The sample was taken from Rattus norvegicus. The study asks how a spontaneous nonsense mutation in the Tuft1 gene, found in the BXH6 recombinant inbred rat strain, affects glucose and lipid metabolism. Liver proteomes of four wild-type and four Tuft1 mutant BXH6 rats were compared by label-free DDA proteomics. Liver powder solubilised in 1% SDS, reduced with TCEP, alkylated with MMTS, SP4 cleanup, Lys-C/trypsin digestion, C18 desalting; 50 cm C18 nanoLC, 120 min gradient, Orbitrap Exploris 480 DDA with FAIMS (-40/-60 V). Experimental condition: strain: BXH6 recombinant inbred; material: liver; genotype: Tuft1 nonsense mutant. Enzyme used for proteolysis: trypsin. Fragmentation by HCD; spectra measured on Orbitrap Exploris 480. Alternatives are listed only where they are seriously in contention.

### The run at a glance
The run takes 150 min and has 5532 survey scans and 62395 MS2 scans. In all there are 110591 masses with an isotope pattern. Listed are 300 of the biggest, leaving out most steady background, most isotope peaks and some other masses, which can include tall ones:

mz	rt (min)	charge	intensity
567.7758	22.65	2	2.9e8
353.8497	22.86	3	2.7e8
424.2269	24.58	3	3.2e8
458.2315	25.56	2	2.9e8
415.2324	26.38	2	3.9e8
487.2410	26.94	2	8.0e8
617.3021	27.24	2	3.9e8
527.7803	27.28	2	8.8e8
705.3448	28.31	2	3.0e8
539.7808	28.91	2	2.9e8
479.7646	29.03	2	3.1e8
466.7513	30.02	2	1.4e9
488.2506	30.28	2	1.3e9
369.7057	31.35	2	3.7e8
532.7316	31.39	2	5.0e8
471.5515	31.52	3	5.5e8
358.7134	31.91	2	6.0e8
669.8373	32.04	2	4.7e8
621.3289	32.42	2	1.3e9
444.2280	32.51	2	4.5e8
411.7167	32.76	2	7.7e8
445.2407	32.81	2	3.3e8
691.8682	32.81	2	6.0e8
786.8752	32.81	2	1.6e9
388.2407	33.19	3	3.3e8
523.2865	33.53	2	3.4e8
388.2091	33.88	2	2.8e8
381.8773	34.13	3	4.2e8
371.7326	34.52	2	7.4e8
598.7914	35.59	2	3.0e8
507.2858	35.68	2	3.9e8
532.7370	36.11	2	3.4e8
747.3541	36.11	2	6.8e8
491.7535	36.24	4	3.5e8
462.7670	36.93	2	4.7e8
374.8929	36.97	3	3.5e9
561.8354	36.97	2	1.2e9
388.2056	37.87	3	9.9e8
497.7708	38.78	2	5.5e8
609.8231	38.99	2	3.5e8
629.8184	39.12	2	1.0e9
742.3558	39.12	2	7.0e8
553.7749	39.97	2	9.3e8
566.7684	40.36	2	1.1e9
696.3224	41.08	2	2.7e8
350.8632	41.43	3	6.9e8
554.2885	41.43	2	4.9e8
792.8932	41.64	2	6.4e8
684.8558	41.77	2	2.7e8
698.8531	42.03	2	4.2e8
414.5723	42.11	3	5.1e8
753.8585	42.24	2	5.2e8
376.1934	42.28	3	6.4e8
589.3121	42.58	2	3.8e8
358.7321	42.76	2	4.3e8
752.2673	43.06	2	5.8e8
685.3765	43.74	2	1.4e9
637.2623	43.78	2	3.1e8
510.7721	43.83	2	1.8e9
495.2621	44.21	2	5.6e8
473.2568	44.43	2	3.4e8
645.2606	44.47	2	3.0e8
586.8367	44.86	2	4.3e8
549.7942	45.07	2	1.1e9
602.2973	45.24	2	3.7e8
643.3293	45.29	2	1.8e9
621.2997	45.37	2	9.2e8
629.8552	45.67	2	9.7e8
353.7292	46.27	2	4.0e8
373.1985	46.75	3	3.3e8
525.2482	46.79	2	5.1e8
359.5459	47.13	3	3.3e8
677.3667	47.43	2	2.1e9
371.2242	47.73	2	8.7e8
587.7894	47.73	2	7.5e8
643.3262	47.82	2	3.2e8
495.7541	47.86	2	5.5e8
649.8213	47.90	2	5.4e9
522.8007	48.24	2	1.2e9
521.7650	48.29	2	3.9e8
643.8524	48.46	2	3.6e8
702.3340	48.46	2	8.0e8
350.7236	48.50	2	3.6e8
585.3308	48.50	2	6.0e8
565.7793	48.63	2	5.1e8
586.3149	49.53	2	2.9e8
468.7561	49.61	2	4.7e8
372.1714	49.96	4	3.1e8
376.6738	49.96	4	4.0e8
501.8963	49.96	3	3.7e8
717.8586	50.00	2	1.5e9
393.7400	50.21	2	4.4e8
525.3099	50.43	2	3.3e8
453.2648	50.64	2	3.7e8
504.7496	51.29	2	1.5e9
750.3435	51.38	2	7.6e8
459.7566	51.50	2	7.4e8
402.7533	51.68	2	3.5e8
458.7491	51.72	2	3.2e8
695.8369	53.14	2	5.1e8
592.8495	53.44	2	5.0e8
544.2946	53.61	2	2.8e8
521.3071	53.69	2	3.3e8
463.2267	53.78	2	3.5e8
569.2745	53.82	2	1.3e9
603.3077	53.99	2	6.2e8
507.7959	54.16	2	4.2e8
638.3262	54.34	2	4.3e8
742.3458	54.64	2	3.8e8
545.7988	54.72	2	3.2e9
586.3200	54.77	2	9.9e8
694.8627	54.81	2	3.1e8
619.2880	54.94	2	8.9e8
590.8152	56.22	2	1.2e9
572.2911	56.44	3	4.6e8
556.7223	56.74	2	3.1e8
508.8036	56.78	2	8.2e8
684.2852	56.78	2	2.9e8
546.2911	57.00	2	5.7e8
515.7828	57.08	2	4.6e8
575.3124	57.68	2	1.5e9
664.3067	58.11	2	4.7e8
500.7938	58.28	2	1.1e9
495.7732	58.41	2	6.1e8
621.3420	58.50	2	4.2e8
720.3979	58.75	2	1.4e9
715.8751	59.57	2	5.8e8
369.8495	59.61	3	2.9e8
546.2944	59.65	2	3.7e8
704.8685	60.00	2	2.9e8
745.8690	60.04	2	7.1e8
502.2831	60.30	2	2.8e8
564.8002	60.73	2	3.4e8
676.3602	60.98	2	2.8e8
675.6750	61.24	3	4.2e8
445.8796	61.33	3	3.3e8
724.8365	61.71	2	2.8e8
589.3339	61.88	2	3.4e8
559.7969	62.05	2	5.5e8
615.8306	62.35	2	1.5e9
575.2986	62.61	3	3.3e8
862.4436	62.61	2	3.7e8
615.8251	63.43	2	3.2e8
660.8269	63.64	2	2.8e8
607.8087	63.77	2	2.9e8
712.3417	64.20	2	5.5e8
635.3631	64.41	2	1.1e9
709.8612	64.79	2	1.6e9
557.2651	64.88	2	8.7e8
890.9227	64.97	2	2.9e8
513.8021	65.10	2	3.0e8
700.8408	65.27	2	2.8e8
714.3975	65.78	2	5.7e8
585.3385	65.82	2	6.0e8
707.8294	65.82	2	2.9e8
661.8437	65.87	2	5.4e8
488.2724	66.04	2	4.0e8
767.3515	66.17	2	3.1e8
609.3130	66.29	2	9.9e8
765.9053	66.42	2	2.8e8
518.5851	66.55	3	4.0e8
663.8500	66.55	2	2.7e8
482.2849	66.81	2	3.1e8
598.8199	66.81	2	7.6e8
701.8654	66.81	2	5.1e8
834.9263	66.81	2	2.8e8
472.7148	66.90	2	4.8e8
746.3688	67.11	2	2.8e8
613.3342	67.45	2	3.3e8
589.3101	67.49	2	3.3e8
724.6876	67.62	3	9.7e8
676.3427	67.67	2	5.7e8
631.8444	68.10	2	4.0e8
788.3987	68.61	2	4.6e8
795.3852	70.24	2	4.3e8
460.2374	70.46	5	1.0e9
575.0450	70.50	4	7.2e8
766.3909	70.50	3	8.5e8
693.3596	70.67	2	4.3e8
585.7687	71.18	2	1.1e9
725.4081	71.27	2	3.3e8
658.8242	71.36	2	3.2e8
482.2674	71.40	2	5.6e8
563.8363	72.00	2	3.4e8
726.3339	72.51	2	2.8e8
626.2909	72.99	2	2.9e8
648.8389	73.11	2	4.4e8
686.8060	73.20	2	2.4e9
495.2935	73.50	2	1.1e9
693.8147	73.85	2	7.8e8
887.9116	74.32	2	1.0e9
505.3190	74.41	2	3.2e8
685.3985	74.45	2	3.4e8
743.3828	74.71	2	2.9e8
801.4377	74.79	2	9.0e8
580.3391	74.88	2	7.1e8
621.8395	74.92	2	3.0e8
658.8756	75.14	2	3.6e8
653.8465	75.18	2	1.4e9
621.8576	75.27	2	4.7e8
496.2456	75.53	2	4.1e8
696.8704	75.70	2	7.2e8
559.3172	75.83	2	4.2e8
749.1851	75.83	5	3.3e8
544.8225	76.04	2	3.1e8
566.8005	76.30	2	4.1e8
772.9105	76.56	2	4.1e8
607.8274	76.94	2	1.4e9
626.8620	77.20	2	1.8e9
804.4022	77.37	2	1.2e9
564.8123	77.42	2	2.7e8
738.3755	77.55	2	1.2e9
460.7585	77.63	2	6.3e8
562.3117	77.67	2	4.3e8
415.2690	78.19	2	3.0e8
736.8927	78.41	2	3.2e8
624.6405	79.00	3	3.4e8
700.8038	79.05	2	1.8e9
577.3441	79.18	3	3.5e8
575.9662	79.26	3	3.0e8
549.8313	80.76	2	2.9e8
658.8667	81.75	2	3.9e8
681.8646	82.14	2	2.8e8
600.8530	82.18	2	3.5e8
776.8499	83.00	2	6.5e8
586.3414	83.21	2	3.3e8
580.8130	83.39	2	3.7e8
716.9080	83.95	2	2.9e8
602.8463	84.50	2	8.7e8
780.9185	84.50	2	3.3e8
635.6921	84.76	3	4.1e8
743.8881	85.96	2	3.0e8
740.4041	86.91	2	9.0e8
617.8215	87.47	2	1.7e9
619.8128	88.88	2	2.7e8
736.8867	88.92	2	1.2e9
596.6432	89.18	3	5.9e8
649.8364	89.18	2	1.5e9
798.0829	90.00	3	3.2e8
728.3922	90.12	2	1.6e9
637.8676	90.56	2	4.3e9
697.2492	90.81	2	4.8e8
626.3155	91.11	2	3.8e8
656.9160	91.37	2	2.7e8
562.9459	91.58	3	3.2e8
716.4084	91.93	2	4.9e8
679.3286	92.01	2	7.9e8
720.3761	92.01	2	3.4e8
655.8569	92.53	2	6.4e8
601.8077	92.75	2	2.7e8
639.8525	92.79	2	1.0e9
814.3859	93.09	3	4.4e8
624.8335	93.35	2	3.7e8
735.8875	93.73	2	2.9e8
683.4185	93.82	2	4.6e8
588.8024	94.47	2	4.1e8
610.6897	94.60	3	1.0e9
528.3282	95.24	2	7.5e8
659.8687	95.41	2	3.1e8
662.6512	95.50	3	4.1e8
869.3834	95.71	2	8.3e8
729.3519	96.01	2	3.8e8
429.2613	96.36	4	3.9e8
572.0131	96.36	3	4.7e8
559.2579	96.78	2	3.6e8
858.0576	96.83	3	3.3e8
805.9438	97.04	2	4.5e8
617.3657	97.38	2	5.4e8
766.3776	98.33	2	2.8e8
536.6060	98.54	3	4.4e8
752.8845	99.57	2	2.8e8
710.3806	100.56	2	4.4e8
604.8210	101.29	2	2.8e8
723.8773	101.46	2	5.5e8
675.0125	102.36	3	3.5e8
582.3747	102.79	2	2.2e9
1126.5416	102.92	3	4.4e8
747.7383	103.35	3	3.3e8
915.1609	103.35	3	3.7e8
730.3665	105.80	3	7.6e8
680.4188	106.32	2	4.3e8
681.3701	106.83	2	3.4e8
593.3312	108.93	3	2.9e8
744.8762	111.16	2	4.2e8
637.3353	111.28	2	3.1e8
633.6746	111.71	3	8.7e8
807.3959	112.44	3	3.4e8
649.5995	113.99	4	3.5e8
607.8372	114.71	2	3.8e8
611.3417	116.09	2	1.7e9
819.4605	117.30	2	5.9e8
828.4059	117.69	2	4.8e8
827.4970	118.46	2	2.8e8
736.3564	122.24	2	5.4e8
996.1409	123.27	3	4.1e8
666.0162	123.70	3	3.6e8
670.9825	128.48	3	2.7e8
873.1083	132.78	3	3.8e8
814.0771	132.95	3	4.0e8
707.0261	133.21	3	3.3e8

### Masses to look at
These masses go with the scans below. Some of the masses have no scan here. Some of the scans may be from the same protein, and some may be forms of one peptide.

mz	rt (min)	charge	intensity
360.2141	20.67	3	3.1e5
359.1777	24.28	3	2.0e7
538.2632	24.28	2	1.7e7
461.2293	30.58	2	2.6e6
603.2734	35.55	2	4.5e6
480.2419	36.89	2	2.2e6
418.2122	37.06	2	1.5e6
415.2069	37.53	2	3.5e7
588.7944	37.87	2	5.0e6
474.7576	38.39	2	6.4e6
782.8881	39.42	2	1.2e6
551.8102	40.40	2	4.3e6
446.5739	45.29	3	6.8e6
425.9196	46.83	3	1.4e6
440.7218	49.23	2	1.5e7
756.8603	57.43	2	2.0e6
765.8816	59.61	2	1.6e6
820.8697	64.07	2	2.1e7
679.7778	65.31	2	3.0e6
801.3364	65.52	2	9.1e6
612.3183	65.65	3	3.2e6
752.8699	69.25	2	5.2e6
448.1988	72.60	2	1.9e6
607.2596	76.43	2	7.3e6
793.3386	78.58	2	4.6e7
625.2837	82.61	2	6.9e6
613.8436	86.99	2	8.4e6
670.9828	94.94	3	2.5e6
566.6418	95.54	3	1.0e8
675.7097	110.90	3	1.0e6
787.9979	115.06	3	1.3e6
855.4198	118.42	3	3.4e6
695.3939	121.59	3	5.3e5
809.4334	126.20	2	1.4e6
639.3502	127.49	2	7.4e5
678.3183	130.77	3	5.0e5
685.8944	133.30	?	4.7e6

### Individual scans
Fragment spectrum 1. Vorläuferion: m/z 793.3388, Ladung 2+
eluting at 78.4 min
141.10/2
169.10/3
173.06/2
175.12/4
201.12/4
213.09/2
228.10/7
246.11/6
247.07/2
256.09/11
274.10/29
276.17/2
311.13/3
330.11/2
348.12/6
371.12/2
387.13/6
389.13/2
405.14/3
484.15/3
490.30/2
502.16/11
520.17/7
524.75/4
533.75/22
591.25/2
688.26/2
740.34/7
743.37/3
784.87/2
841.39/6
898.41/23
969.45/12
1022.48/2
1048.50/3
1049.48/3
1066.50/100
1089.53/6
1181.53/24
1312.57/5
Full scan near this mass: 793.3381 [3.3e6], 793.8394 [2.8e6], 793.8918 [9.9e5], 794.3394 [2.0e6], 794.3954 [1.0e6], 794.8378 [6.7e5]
Possible peptides:
#1 DGTMDPAGTC(mmts)TTLTR 0.99
Peak annotations:
175.12	y1
276.17	y2
490.30	y4
740.34	y6
841.39	y7
898.41	y8
969.45	y9
1066.50	y10
533.75	y10 2+
1181.53	y11
1312.57	y12
173.06	b2
274.10	b3
405.14	b4
520.17	b5
688.26	b7
1048.50	y10-H2O
1049.48	y10-NH3
524.75	y10-H2O 2+
256.09	b3-H2O
387.13	b4-H2O
502.16	b5-H2O
246.11	a3
169.10	int PA
213.09	int DP
330.11	int TMD-H2O
348.12	int TMD

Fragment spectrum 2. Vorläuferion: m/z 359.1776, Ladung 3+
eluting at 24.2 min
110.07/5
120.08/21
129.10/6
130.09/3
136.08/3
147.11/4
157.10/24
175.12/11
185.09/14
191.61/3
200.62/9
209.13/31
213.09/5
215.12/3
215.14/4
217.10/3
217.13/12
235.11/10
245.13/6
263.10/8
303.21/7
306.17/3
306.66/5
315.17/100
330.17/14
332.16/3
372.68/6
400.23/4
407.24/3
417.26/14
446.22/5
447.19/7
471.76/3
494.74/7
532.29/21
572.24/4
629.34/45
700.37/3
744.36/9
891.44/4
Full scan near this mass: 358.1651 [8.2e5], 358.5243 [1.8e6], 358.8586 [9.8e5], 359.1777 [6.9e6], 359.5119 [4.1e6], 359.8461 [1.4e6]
Possible peptides:
#1 SPFDPDNKR 0.99
Peak annotations:
175.12	y1
303.21	y2
417.26	y3
209.13	y3 2+
532.29	y4
629.34	y5
315.17	y5 2+
744.36	y6
372.68	y6 2+
891.44	y7
446.22	y7 2+
494.74	y8 2+
330.17	y8 3+
185.09	b2
332.16	b3
447.19	b4
400.23	y3-NH3
200.62	y3-NH3 2+
306.17	y5-H2O 2+
306.66	y5-NH3 2+
157.10	a2
213.09	int DP
217.13	int PF-CO
235.11	int FD-CO
245.13	int PF
263.10	int FD
120.08	Imm-F

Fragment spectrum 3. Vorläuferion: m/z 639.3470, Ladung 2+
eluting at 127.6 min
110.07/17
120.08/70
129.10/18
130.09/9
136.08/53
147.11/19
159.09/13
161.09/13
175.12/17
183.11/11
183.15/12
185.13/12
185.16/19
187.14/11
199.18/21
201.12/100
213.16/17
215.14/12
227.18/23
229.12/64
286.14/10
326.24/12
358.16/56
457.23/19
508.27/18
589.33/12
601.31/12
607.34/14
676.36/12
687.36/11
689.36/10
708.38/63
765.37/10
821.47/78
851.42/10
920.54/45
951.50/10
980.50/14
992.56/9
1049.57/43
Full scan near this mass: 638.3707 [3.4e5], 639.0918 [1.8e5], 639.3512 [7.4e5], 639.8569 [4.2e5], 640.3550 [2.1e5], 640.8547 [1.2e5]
Possible peptides:
#1 DLEVITVWFR 0.99
Peak annotations:
175.12	y1
508.27	y3
607.34	y4
708.38	y5
821.47	y6
920.54	y7
1049.57	y8
229.12	b2
358.16	b3
457.23	b4
201.12	a2
185.16	int VI-CO
187.14	int IT-CO
213.16	int VI
215.14	int IT
120.08	Imm-F
159.09	Imm-W

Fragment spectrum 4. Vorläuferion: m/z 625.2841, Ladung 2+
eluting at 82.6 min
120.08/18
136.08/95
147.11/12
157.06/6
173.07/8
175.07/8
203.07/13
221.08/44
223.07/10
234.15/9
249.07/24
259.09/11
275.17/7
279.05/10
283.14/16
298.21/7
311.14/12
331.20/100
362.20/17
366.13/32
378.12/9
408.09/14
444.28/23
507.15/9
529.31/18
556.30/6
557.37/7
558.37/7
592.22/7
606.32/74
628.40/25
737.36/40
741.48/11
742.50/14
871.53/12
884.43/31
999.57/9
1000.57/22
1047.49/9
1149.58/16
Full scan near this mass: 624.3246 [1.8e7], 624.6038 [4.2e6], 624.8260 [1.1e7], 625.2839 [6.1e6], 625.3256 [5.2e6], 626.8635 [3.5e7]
Possible peptides:
#1 SDYFMPFSAGK 0.99
Peak annotations:
147.11	y1
275.17	y3
362.20	y4
606.32	y6
737.36	y7
884.43	y8
1047.49	y9
203.07	b2
366.13	b3
175.07	a2
283.14	int YF-CO
311.14	int YF
120.08	Imm-F
136.08	Imm-Y

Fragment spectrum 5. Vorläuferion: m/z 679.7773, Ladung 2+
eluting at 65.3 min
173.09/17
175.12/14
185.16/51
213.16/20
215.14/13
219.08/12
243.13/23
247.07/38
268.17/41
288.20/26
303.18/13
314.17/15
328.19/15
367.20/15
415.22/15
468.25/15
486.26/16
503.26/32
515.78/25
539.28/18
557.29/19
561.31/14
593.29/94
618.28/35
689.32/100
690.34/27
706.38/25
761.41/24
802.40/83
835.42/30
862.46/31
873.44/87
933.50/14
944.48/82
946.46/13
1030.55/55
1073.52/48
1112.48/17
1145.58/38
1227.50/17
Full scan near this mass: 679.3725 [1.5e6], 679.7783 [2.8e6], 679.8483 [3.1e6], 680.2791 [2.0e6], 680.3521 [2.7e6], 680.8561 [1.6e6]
Possible peptides:
#1 MDC(mmts)QEIPEGYK 0.99
Peak annotations:
367.20	y3
593.29	y5
706.38	y6
835.42	y7
1112.48	y9
1227.50	y10
247.07	b2
946.46	y8-NH3
219.08	a2
468.25	int QEIP
Looks chimeric with: ATLEAAIADAEQR/2 at m/z 679.85, with b2 173.09, y1 175.12, y2 303.18, b4 415.22, b5 486.26, y4 503.26, b6 557.29, y5 618.28, y6 689.32, y7 802.40, y8 873.44, y9 944.48, y10 1073.52

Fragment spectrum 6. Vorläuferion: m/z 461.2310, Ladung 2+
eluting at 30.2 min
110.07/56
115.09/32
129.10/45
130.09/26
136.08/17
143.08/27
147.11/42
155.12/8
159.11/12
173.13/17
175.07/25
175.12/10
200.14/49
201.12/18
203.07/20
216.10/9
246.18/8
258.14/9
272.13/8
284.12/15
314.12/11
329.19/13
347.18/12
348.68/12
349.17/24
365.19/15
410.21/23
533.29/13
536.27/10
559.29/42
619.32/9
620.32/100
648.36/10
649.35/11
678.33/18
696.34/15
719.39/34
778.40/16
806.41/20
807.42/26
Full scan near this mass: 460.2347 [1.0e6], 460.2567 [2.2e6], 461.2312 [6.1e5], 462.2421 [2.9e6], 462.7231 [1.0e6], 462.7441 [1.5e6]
Possible peptides:
#1 DSVSALSDK 0.99
Peak annotations:
147.11	y1
349.17	y3
533.29	y5
620.32	y6
719.39	y7
806.41	y8
203.07	b2
129.10	y1-H2O
130.09	y1-NH3
258.14	y5-H2O 2+
284.12	b3-H2O
175.07	a2

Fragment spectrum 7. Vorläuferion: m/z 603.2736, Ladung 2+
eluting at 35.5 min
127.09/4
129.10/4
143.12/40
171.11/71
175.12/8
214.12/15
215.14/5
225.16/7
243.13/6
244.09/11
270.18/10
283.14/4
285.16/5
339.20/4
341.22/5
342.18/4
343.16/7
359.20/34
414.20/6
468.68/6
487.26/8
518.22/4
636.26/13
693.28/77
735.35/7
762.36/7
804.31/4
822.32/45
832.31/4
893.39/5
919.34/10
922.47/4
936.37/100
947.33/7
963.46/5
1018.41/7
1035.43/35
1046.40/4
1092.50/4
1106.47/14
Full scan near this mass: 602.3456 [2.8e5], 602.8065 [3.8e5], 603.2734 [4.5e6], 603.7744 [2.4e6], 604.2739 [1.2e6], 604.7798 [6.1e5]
Possible peptides:
#1 VAVNEGC(mmts)QPSR 0.99
Peak annotations:
175.12	y1
359.20	y3
487.26	y4
636.26	y5
693.28	y6
822.32	y7
936.37	y8
468.68	y8 2+
1035.43	y9
518.22	y9 2+
1106.47	y10
171.11	b2
270.18	b3
342.18	y3-NH3
804.31	y7-H2O
919.34	y8-NH3
1018.41	y9-NH3
143.12	a2
214.12	int VN
244.09	int NE
285.16	int AVN
343.16	int VNE
414.20	int AVNE

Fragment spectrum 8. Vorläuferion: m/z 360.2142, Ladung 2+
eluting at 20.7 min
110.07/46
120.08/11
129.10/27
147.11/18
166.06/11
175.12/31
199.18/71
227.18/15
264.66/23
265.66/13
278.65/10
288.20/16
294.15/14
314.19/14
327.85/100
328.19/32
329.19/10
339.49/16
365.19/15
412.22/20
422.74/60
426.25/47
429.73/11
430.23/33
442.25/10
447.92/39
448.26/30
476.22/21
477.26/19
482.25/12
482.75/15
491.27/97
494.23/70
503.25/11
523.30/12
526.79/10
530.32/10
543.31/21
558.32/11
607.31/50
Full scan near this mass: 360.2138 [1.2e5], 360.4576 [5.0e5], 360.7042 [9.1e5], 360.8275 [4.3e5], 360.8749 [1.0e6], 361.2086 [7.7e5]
Possible peptides:
#1 VPPPPGR 0.75
#2 something else 0.25
Peak annotations:
175.12	y1
329.19	y3
426.25	y4
523.30	y5

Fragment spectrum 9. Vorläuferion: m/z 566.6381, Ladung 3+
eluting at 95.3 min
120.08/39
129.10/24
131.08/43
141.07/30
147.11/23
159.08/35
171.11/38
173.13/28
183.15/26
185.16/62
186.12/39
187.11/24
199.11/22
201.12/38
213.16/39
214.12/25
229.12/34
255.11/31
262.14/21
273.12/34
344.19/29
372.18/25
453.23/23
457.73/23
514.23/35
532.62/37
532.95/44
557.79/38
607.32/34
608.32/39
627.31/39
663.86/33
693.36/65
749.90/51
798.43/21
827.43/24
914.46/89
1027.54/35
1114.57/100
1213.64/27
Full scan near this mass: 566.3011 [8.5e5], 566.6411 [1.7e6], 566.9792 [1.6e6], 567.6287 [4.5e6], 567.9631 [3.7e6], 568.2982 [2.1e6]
Possible peptides:
#1 GTNVIVSLSSILHDDK 0.90
Peak annotations:
147.11	y1
262.14	y2
514.23	y4
627.31	y5
827.43	y7
914.46	y8
457.73	y8 2+
1027.54	y9
1114.57	y10
557.79	y10 2+
1213.64	y11
607.32	y11 2+
663.86	y12 2+
159.08	b2
273.12	b3
372.18	b4
129.10	y1-H2O
141.07	b2-H2O
255.11	b3-H2O
131.08	a2
344.19	a4
173.13	int SL-CO
185.16	int VI-CO
186.12	int NV-CO
187.11	int VS
201.12	int SL
213.16	int VI
214.12	int NV

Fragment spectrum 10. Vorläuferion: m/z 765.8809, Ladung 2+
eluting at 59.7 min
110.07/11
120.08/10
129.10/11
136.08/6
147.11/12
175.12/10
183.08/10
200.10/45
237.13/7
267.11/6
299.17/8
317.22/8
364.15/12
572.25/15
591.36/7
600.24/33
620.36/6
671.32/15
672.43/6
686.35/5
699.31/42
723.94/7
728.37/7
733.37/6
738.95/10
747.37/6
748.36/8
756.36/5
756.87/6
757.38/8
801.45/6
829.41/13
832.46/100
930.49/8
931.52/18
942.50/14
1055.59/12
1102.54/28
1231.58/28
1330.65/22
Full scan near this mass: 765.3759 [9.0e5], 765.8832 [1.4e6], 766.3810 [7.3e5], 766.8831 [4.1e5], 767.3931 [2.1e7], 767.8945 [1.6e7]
Possible peptides:
#1 FADEHVPGSPFTVK 0.90
Peak annotations:
147.11	y1
832.46	y8
931.52	y9
600.24	b5
699.31	b6
129.10	y1-H2O
572.25	a5
671.32	a6
756.87	p-H2O 2+
237.13	int HV
267.11	int EH
110.07	Imm-H
120.08	Imm-F
757.38	p-H2O 2+ M+1

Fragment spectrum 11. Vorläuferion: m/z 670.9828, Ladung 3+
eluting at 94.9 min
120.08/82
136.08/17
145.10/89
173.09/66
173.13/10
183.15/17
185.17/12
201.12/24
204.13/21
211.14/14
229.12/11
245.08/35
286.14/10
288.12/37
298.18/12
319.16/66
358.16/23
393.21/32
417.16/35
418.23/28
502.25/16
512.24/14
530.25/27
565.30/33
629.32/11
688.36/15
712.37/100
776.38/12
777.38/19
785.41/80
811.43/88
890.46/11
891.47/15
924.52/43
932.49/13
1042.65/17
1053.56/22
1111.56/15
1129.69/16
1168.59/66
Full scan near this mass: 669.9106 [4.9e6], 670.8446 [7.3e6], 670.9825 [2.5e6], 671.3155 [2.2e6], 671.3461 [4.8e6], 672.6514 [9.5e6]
Possible peptides:
#1 FNADNMEVSAFPGDVEIR 0.60
#2 something else 0.40
Peak annotations:
688.36	y6
785.41	y7
393.21	y7 2+
932.49	y8
120.08	Imm-F

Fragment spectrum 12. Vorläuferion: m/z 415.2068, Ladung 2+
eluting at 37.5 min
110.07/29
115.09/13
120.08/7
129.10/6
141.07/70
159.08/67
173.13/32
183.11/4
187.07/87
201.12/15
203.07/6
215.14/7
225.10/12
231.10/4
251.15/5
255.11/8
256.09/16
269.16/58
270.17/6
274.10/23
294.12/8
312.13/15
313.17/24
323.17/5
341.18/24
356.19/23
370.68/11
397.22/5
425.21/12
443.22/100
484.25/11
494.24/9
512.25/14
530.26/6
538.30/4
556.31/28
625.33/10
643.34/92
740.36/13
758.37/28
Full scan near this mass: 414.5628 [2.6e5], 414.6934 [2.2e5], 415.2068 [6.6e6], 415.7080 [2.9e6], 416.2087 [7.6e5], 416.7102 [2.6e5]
Possible peptides:
#1 ADSLSSHL 0.99
Peak annotations:
269.16	y2
356.19	y3
443.22	y4
556.31	y5
643.34	y6
758.37	y7
187.07	b2
274.10	b3
251.15	y2-H2O
425.21	y4-H2O
538.30	y5-H2O
625.33	y6-H2O
313.17	y6-H2O 2+
740.36	y7-H2O
370.68	y7-H2O 2+
256.09	b3-H2O
159.08	a2
173.13	int SL-CO
183.11	int SL-H2O
201.12	int SL
203.07	int DS
225.10	int SH
294.12	int SSH-H2O
312.13	int SSH
110.07	Imm-H

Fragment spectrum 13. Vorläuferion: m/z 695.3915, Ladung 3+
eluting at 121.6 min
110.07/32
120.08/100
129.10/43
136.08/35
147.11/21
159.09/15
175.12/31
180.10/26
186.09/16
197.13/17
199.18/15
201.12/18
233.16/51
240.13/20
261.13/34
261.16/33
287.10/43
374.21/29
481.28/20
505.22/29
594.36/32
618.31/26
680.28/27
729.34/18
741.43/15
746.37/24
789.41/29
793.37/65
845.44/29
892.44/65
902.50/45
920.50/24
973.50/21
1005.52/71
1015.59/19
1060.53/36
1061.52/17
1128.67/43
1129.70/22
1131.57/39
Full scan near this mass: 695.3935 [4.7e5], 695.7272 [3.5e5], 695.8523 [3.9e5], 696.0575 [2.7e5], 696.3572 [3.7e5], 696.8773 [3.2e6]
Possible peptides:
#1 IFPAALQLVASGAVQLGEDGK 0.90
Peak annotations:
147.11	y1
505.22	y5
618.31	y6
746.37	y7
845.44	y8
973.50	y10
1060.53	y11
1131.57	y12
261.16	b2
741.43	b7
129.10	y1-H2O
729.34	y7-NH3
233.16	a2
240.13	int PAA
481.28	int PAALQ
594.36	int PAALQL
120.08	Imm-F

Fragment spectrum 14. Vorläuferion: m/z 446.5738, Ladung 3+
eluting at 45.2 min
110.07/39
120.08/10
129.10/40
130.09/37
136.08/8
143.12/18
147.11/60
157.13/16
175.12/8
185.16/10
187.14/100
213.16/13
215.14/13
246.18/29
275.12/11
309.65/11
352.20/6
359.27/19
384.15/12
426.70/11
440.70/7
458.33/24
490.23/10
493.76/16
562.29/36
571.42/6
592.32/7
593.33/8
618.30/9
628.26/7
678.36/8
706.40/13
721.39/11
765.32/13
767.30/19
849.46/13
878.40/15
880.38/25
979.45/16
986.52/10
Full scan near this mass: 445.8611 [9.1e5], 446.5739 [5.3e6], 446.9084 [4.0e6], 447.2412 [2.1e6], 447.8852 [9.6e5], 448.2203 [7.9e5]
Possible peptides:
#1 TLHHEC(mmts)IVLVK 0.99
Peak annotations:
147.11	y1
246.18	y2
359.27	y3
458.33	y4
571.42	y5
849.46	y7
986.52	y8
493.76	y8 2+
562.29	y9 2+
215.14	b2
352.20	b3
618.30	b5
309.65	b5 2+
767.30	b6
384.15	b6 2+
880.38	b7
440.70	b7 2+
979.45	b8
490.23	b8 2+
129.10	y1-H2O
130.09	y1-NH3
187.14	a2
185.16	int IV-CO
213.16	int IV
275.12	int HH
110.07	Imm-H

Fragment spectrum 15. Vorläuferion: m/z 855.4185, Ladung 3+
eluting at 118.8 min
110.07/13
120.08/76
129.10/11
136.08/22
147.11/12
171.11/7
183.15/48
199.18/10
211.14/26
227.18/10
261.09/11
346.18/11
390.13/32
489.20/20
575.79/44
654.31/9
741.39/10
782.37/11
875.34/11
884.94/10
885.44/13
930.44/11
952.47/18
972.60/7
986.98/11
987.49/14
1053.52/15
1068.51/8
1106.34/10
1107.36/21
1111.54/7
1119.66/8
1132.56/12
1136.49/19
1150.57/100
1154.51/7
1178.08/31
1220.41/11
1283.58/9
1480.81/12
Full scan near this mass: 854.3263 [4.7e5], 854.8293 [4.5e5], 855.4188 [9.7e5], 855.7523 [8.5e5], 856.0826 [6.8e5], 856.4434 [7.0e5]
Possible peptides:
#1 YSLVMEADSGTFLPTGLQFTGSDK 0.90
Peak annotations:
147.11	y1
654.31	y6
782.37	y7
952.47	y9
1053.52	y10
1150.57	y11
575.79	y11 2+
1154.51	b11
129.10	y1-H2O
1132.56	y11-H2O
346.18	b3-H2O
1136.49	b11-H2O
171.11	int GL
183.15	int LP-CO
211.14	int LP
261.09	int ME
120.08	Imm-F
136.08	Imm-Y

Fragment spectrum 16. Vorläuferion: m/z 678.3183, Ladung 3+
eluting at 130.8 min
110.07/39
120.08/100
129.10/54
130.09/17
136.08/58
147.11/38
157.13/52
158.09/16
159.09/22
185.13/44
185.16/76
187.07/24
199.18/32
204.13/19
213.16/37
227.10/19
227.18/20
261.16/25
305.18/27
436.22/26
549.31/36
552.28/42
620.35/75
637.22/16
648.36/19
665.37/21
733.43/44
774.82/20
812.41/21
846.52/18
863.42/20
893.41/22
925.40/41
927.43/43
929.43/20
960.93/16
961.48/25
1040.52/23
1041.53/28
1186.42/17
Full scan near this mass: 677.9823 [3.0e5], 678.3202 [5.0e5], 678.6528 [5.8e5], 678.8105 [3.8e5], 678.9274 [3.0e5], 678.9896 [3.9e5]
Possible peptides:
#1 SGTTWMSEILDM(ox)IYQGGK 0.90
Peak annotations:
147.11	y1
204.13	y2
261.16	y3
552.28	y5
665.37	y6
812.41	y7
927.43	y8
1040.52	y9
129.10	y1-H2O
130.09	y1-NH3
136.08	Imm-Y
159.09	Imm-W

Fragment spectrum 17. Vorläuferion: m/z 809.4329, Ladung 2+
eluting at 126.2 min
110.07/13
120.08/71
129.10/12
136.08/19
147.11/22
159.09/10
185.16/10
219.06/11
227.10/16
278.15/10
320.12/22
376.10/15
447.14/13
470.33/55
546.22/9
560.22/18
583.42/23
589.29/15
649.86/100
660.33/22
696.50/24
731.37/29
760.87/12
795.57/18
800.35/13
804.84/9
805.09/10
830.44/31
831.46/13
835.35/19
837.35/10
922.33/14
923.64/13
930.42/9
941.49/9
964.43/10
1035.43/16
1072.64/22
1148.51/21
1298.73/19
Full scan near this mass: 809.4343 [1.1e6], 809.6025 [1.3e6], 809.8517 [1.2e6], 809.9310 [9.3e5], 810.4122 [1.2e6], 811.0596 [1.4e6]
Possible peptides:
#1 FGDPEC(mmts)QVILPLLK 0.90
Peak annotations:
147.11	y1
470.33	y4
583.42	y5
696.50	y6
795.57	y7
923.64	y8
1072.64	y9
1298.73	y11
649.86	y11 2+
320.12	b3
546.22	b5
1035.43	b9
1148.51	b10
129.10	y1-H2O
227.10	int PE
376.10	int PEC(mmts)
120.08	Imm-F

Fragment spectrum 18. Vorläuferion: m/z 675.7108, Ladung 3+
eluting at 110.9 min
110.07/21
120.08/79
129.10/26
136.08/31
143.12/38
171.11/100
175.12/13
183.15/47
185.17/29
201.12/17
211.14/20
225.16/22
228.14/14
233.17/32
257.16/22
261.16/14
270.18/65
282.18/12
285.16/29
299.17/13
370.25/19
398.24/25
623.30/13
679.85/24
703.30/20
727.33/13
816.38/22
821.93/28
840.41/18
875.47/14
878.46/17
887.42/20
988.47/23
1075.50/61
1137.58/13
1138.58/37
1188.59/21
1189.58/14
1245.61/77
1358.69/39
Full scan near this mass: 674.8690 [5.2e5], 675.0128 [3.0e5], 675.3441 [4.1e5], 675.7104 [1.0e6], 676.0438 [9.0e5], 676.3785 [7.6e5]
Possible peptides:
#1 VAVIGAGVIGLSTALC(mmts)IHER 0.90
Peak annotations:
175.12	y1
703.30	y5
816.38	y6
887.42	y7
988.47	y8
1075.50	y9
1188.59	y10
1245.61	y11
623.30	y11 2+
1358.69	y12
679.85	y12 2+
821.93	y16 2+
878.46	y17 2+
171.11	b2
270.18	b3
143.12	a2
201.12	int LS
228.14	int AGV
299.17	int IGAG
110.07	Imm-H

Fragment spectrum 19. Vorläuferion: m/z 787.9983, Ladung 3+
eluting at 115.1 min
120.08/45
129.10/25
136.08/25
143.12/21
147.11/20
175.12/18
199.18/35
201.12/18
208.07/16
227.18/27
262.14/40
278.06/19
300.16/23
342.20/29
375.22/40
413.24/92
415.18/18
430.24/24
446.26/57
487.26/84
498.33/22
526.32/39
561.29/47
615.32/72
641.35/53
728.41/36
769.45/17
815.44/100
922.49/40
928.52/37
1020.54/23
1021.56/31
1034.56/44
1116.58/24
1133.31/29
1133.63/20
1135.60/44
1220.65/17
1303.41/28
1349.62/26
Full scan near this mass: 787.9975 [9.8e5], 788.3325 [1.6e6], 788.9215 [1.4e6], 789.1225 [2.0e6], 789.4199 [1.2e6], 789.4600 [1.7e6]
Possible peptides:
#1 C(mmts)QLM(ox)DC(mmts)SEDLGMLSIQGPASR 0.99
Peak annotations:
175.12	y1
430.24	y4
487.26	y5
615.32	y6
728.41	y7
815.44	y8
928.52	y9
1116.58	y11
278.06	b2
1133.31	b9
1303.41	b11
415.18	int EDLG

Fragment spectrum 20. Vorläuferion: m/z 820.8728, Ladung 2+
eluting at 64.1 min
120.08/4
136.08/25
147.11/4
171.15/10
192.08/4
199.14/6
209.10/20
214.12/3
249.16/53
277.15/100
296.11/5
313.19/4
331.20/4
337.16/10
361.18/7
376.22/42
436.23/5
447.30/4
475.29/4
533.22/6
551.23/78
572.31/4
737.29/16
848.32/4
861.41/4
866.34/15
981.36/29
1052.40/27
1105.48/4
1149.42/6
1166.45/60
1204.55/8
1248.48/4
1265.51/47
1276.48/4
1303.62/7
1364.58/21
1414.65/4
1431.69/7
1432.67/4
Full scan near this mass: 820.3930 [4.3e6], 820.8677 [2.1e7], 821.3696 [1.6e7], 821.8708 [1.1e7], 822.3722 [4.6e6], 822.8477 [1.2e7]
Possible peptides:
#1 YLVVNADEGEPGTC(mmts)K 0.99
Peak annotations:
147.11	y1
296.11	y2
551.23	y5
737.29	y7
866.34	y8
981.36	y9
1052.40	y10
1166.45	y11
1265.51	y12
1364.58	y13
277.15	b2
376.22	b3
475.29	b4
533.22	y5-H2O
848.32	y8-H2O
1149.42	y11-NH3
1248.48	y12-NH3
572.31	b5-NH3
249.16	a2
447.30	a4
171.15	int VV-CO
199.14	int VV
214.12	int VN
313.19	int VVN
136.08	Imm-Y
Looks chimeric with: AHQVVEDGYEFFAK/2 at m/z 820.39, with b2 209.10, b3 337.16, b4 436.23, y7 861.41, y9 1105.48, y10 1204.55, y11 1303.62

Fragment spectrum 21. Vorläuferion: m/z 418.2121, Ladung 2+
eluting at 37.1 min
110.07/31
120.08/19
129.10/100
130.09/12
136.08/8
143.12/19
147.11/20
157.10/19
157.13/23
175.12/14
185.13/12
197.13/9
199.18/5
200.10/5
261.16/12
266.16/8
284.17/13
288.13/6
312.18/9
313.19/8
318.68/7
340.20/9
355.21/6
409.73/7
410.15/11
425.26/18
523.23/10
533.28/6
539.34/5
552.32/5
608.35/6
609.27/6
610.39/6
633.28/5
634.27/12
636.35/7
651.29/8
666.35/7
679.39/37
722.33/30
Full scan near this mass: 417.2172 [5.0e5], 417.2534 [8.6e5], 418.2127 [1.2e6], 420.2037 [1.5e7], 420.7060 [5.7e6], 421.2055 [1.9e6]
Possible peptides:
#1 IAQLC(mmts)NK 0.99
Peak annotations:
147.11	y1
261.16	y2
410.15	y3
523.23	y4
651.29	y5
722.33	y6
185.13	b2
313.19	b3
129.10	y1-H2O
130.09	y1-NH3
634.27	y5-NH3
157.13	a2

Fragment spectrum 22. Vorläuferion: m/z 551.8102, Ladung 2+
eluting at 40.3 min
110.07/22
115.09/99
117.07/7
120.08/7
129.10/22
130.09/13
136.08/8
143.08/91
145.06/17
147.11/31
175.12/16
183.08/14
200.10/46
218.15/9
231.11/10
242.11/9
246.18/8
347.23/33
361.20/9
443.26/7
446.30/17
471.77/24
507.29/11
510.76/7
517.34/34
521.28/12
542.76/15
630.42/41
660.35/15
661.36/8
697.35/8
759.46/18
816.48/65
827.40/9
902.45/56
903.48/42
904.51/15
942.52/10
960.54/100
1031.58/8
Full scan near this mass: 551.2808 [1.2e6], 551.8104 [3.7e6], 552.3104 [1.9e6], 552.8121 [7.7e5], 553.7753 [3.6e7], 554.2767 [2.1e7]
Possible peptides:
#1 AAGSGELAVTVK 0.99
Peak annotations:
147.11	y1
246.18	y2
347.23	y3
446.30	y4
517.34	y5
630.42	y6
759.46	y7
816.48	y8
960.54	y10
1031.58	y11
143.08	b2
200.10	b3
129.10	y1-H2O
130.09	y1-NH3
443.26	y9-H2O 2+
942.52	y10-H2O
471.77	y10-H2O 2+
507.29	y11-H2O 2+
115.09	a2
117.07	int GS-CO
145.06	int GS

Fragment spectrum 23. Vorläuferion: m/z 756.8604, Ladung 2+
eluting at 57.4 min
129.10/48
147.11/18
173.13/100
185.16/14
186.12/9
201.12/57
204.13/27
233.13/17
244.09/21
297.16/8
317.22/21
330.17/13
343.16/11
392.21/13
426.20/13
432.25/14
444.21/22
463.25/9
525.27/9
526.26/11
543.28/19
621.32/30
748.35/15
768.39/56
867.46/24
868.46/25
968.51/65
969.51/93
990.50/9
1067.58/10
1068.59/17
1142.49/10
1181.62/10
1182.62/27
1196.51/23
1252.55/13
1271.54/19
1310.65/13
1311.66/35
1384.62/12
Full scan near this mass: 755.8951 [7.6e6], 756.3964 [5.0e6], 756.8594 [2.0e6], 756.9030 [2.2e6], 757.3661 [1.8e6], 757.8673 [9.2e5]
Possible peptides:
#1 KLENC(mmts)NYAVDLGK 0.99
Peak annotations:
147.11	y1
204.13	y2
317.22	y3
432.25	y4
1142.49	y10
1271.54	y11
1384.62	y12
1196.51	b10
129.10	y1-H2O
186.12	y2-H2O
748.35	p-NH3 2+

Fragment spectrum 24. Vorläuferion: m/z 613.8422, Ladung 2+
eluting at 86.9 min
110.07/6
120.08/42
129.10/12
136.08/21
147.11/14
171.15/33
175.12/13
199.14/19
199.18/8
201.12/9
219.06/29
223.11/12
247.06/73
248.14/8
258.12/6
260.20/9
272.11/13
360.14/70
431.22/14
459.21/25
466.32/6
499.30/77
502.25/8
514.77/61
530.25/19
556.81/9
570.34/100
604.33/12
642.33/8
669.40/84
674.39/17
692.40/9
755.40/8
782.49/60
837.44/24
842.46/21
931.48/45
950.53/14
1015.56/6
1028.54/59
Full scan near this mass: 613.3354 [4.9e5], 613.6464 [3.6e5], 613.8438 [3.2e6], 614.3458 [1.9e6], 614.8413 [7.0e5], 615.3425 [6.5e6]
Possible peptides:
#1 VVPC(mmts)LVAPVAGR 0.99
Peak annotations:
175.12	y1
499.30	y5
570.34	y6
669.40	y7
782.49	y8
931.48	y9
1028.54	y10
514.77	y10 2+
199.14	b2
171.15	a2
219.06	int PC(mmts)-CO
247.06	int PC(mmts)
360.14	int PC(mmts)L
459.21	int VPC(mmts)L
530.25	int PC(mmts)LVA

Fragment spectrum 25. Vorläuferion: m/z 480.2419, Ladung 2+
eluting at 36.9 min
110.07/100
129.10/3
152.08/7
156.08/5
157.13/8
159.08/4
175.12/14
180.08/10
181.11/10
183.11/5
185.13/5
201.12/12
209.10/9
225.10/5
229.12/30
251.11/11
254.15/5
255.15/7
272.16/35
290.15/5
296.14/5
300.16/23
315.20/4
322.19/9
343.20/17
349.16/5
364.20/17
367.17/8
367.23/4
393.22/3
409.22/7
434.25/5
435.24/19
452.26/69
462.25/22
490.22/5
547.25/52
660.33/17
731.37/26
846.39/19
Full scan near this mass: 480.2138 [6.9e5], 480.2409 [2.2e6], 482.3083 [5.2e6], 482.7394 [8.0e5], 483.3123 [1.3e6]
Possible peptides:
#1 LDALGAEDR 0.99
Peak annotations:
175.12	y1
290.15	y2
490.22	y4
547.25	y5
660.33	y6
731.37	y7
846.39	y8
229.12	b2
300.16	b3
201.12	a2
272.16	a3

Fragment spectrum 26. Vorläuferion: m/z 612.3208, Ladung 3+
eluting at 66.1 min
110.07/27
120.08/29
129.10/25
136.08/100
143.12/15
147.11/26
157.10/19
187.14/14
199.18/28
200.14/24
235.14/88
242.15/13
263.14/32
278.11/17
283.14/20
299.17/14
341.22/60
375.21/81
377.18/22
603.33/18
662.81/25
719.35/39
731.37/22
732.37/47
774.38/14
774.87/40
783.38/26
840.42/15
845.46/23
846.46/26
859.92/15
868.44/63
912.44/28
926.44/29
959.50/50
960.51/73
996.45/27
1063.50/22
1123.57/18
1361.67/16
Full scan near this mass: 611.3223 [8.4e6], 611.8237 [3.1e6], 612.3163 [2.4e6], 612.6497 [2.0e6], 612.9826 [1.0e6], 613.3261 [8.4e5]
Possible peptides:
#1 VGLQINFHGDELHPMK 0.90
Peak annotations:
147.11	y1
375.21	y3
926.44	y8
1063.50	y9
662.81	y11 2+
719.35	y12 2+
783.38	y13 2+
868.44	y15 2+
157.10	b2
774.38	y13-H2O 2+
774.87	y13-NH3 2+
859.92	y15-NH3 2+
129.10	a2
299.17	int GLQ
110.07	Imm-H
120.08	Imm-F

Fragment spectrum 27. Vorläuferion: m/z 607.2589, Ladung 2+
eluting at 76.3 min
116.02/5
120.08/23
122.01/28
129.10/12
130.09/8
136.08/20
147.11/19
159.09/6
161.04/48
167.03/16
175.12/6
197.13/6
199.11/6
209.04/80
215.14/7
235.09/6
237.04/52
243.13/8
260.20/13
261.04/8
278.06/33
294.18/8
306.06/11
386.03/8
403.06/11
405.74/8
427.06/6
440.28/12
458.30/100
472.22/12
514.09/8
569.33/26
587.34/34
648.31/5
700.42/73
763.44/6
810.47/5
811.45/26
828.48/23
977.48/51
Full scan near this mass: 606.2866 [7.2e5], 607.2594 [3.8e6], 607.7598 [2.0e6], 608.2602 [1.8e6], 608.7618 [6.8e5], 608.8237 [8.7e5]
Possible peptides:
#1 SC(mmts)C(mmts)QLEPTLK 0.99
Peak annotations:
147.11	y1
260.20	y2
458.30	y4
587.34	y5
700.42	y6
828.48	y7
977.48	y8
237.04	b2
386.03	b3
514.09	b4
129.10	y1-H2O
130.09	y1-NH3
440.28	y4-H2O
569.33	y5-H2O
810.47	y7-H2O
811.45	y7-NH3
405.74	y7-H2O 2+
209.04	a2
197.13	int TL-H2O
199.11	int PT
215.14	int TL
243.13	int LE
278.06	int C(mmts)Q
427.06	int C(mmts)C(mmts)Q

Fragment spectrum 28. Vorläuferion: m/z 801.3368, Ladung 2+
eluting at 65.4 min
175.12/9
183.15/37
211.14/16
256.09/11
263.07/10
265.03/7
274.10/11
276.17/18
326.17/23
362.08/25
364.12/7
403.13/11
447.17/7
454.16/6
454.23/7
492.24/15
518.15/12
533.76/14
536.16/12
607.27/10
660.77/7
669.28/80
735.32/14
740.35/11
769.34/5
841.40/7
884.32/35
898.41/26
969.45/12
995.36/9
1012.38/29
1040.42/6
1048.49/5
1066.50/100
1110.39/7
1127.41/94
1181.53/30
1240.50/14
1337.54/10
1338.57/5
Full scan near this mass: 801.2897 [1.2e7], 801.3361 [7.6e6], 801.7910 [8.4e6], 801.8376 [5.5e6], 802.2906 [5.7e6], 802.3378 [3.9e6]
Relative to scan 1, the neutral mass is about 16.00 Da heavier. Recurring here: that scan's y2, y6, y7, y8, y9, y10, y10 2+ and y11. Moved by the same mass: scan 1's b5 to 536.16.
Possible peptides:
#1 DGTM(ox)DPAGTC(mmts)TTLTR 0.99
Peak annotations:
175.12	y1
276.17	y2
740.35	y6
841.40	y7
898.41	y8
969.45	y9
1066.50	y10
533.76	y10 2+
1181.53	y11
274.10	b3
536.16	b5
1048.49	y10-H2O
256.09	b3-H2O
403.13	b4-H2O
518.15	b5-H2O
769.34	p-CH4SO 2+
364.12	int TM(ox)D

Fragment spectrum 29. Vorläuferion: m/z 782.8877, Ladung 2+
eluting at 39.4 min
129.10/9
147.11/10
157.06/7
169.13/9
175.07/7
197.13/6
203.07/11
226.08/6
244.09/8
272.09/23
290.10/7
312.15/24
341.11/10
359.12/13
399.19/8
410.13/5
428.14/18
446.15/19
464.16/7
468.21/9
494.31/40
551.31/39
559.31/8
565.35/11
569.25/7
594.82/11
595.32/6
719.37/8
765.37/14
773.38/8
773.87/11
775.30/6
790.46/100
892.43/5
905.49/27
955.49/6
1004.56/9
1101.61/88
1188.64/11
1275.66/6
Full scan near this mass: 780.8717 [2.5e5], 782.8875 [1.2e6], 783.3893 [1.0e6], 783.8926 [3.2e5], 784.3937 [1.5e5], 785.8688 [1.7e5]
Possible peptides:
#1 DSSSSPVDPQAPHIK 0.99
Peak annotations:
147.11	y1
494.31	y4
565.35	y5
790.46	y7
905.49	y8
1004.56	y9
1101.61	y10
551.31	y10 2+
1188.64	y11
594.82	y11 2+
1275.66	y12
203.07	b2
290.10	b3
464.16	b5
775.30	b8
129.10	y1-H2O
272.09	b3-H2O
359.12	b4-H2O
446.15	b5-H2O
175.07	a2
773.87	p-H2O 2+
169.13	int PV-CO
197.13	int PV
312.15	int PVD
399.19	int SPVD

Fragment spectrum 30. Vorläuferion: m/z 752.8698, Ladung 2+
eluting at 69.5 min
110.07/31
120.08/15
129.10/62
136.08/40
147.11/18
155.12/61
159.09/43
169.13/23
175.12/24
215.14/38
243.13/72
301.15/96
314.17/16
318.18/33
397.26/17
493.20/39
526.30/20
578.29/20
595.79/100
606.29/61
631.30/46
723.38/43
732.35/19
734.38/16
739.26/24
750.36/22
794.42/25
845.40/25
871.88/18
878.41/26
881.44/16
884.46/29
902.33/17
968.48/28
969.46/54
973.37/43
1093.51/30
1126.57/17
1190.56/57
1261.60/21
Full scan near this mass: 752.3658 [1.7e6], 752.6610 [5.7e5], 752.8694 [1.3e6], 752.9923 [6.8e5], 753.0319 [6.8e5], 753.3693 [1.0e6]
Possible peptides:
#1 LEAPSQQWM(ox)ELR isolated at M+1 0.90
Peak annotations:
175.12	y1
750.36	y5
878.41	y6
1093.51	y8
1190.56	y9
595.79	y9 2+
1261.60	y10
631.30	y10 2+
243.13	b2
314.17	b3
732.35	y5-H2O
1126.57	y9-CH4SO
215.14	a2
159.09	Imm-W

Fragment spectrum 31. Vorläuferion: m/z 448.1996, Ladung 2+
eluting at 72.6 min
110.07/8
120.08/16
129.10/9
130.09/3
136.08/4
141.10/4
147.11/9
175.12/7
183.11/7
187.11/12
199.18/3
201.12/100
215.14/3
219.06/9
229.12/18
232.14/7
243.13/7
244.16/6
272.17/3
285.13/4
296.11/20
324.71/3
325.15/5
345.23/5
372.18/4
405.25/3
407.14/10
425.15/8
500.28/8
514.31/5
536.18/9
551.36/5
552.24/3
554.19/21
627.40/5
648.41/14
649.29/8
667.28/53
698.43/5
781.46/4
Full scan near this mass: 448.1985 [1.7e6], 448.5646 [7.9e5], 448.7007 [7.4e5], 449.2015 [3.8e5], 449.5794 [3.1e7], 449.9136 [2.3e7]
Possible peptides:
#1 DLLEEC(mmts)K 0.99
Peak annotations:
147.11	y1
296.11	y2
425.15	y3
554.19	y4
667.28	y5
229.12	b2
129.10	y1-H2O
130.09	y1-NH3
407.14	y3-H2O
536.18	y4-H2O
201.12	a2
215.14	int LE-CO
243.13	int LE
372.18	int LEE

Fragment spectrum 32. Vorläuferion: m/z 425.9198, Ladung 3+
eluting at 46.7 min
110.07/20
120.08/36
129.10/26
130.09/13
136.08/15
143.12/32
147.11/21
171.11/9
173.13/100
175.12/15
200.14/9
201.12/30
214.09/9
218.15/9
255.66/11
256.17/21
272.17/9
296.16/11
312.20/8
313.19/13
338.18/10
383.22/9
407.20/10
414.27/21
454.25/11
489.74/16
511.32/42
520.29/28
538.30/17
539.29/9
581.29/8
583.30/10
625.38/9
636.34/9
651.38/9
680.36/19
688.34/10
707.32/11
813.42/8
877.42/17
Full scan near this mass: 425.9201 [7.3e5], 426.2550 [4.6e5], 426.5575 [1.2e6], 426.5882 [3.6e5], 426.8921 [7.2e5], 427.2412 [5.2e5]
Possible peptides:
#1 SLHSIINPPVAK 0.99
Peak annotations:
147.11	y1
218.15	y2
414.27	y4
511.32	y5
256.17	y5 2+
313.19	y6 2+
201.12	b2
338.18	b3
538.30	b5
651.38	b6
383.22	b7 2+
129.10	y1-H2O
130.09	y1-NH3
200.14	y2-H2O
407.20	b4-H2O
520.29	b5-H2O
173.13	a2
143.12	int VA-CO
171.11	int VA
110.07	Imm-H

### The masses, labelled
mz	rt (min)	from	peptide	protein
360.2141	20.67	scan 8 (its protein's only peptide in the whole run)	VPPPPGR (uncertain)	Was, if the peptide is right (rests on one peptide)
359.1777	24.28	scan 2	SPFDPDNKR	Sardh
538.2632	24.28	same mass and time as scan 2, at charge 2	SPFDPDNKR	Sardh
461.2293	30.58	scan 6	DSVSALSDK	Mospd2
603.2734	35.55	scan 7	VAVNEGC(mmts)QPSR	Flnb
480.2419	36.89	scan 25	LDALGAEDR	Nudt5
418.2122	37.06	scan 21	IAQLC(mmts)NK	Gart
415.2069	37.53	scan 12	ADSLSSHL	Cyp2c11
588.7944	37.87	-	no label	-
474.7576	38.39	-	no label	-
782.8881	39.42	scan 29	DSSSSPVDPQAPHIK	Farp2
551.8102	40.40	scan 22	AAGSGELAVTVK	Flnb
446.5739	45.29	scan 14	TLHHEC(mmts)IVLVK	Nudt5
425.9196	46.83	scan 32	SLHSIINPPVAK	Gfm2
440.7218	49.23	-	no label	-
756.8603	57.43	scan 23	KLENC(mmts)NYAVDLGK	Lcp1
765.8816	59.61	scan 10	FADEHVPGSPFTVK	Flnb
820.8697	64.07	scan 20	YLVVNADEGEPGTC(mmts)K	Ndufv1
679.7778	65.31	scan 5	MDC(mmts)QEIPEGYK	Flnb
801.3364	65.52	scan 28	DGTM(ox)DPAGTC(mmts)TTLTR	Sardh
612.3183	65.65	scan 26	VGLQINFHGDELHPMK	Amdhd1
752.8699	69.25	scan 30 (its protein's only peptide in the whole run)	LEAPSQQWM(ox)ELR isolated at M+1	5-hydroxyisourate hydrolase (A6HXK1) (rests on one peptide)
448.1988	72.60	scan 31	DLLEEC(mmts)K	Usp7
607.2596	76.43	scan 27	SC(mmts)C(mmts)QLEPTLK	Dao
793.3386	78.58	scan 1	DGTMDPAGTC(mmts)TTLTR	Sardh
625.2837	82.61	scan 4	SDYFMPFSAGK	Cyp2c11 (or a close relative)
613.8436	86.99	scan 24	VVPC(mmts)LVAPVAGR	Flnb
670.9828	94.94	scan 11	FNADNMEVSAFPGDVEIR (uncertain)	Xylb, if the peptide is right
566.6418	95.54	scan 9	GTNVIVSLSSILHDDK	Cyp2c11
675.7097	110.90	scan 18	VAVIGAGVIGLSTALC(mmts)IHER	Dao
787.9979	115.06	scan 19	C(mmts)QLM(ox)DC(mmts)SEDLGMLSIQGPASR	Sardh
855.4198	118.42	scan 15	YSLVMEADSGTFLPTGLQFTGSDK	Cpq
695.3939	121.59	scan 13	IFPAALQLVASGAVQLGEDGK	Gart
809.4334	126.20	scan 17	FGDPEC(mmts)QVILPLLK	Gart
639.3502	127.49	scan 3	DLEVITVWFR	Farp2
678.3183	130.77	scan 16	SGTTWMSEILDM(ox)IYQGGK	Sult1a1
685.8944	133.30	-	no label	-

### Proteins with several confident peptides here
- Scans 1, 2, 19 and 28: 3 peptides of Sarcosine dehydrogenase, mitochondrial (Sardh, Q64380). These scans cover residues 209-223, 672-692 and 906-914 of its 919 residues.
- Scans 3 and 29: 2 peptides of FERM, ARHGEF and pleckstrin domain-containing protein 2 (Farp2, D3ZFK8). These scans cover residues 424-438 and 555-564 of its 1060 residues.
- Scans 4, 9 and 12: 3 peptides of Cytochrome P450 2C11 (Cyp2c11, P08683). These scans cover residues 384-399, 422-432 and 493-500 of its 500 residues. 1 of the peptides could also come from a close relative.
- Scans 5, 7, 10, 22 and 24: 5 peptides of Filamin B (Flnb, A0A0G2JXT8). These scans cover residues 481-492, 988-999, 1320-1330, 2075-2088 and 2429-2439 of its 2602 residues.
- Scans 13, 17 and 21: 3 peptides of Trifunctional purine biosynthetic protein adenosine-3 (Gart, A6JLG8). These scans cover residues 293-306, 502-508 and 983-1003 of its 1010 residues.
- Scans 14 and 25: 2 peptides of ADP-sugar pyrophosphatase (Nudt5, Q6AY63). These scans cover residues 71-81 and 182-190 of its 219 residues.
- Scans 18 and 27: 2 peptides of D-amino-acid oxidase (Dao, O35078). These scans cover residues 3-22 and 261-270 of its 346 residues.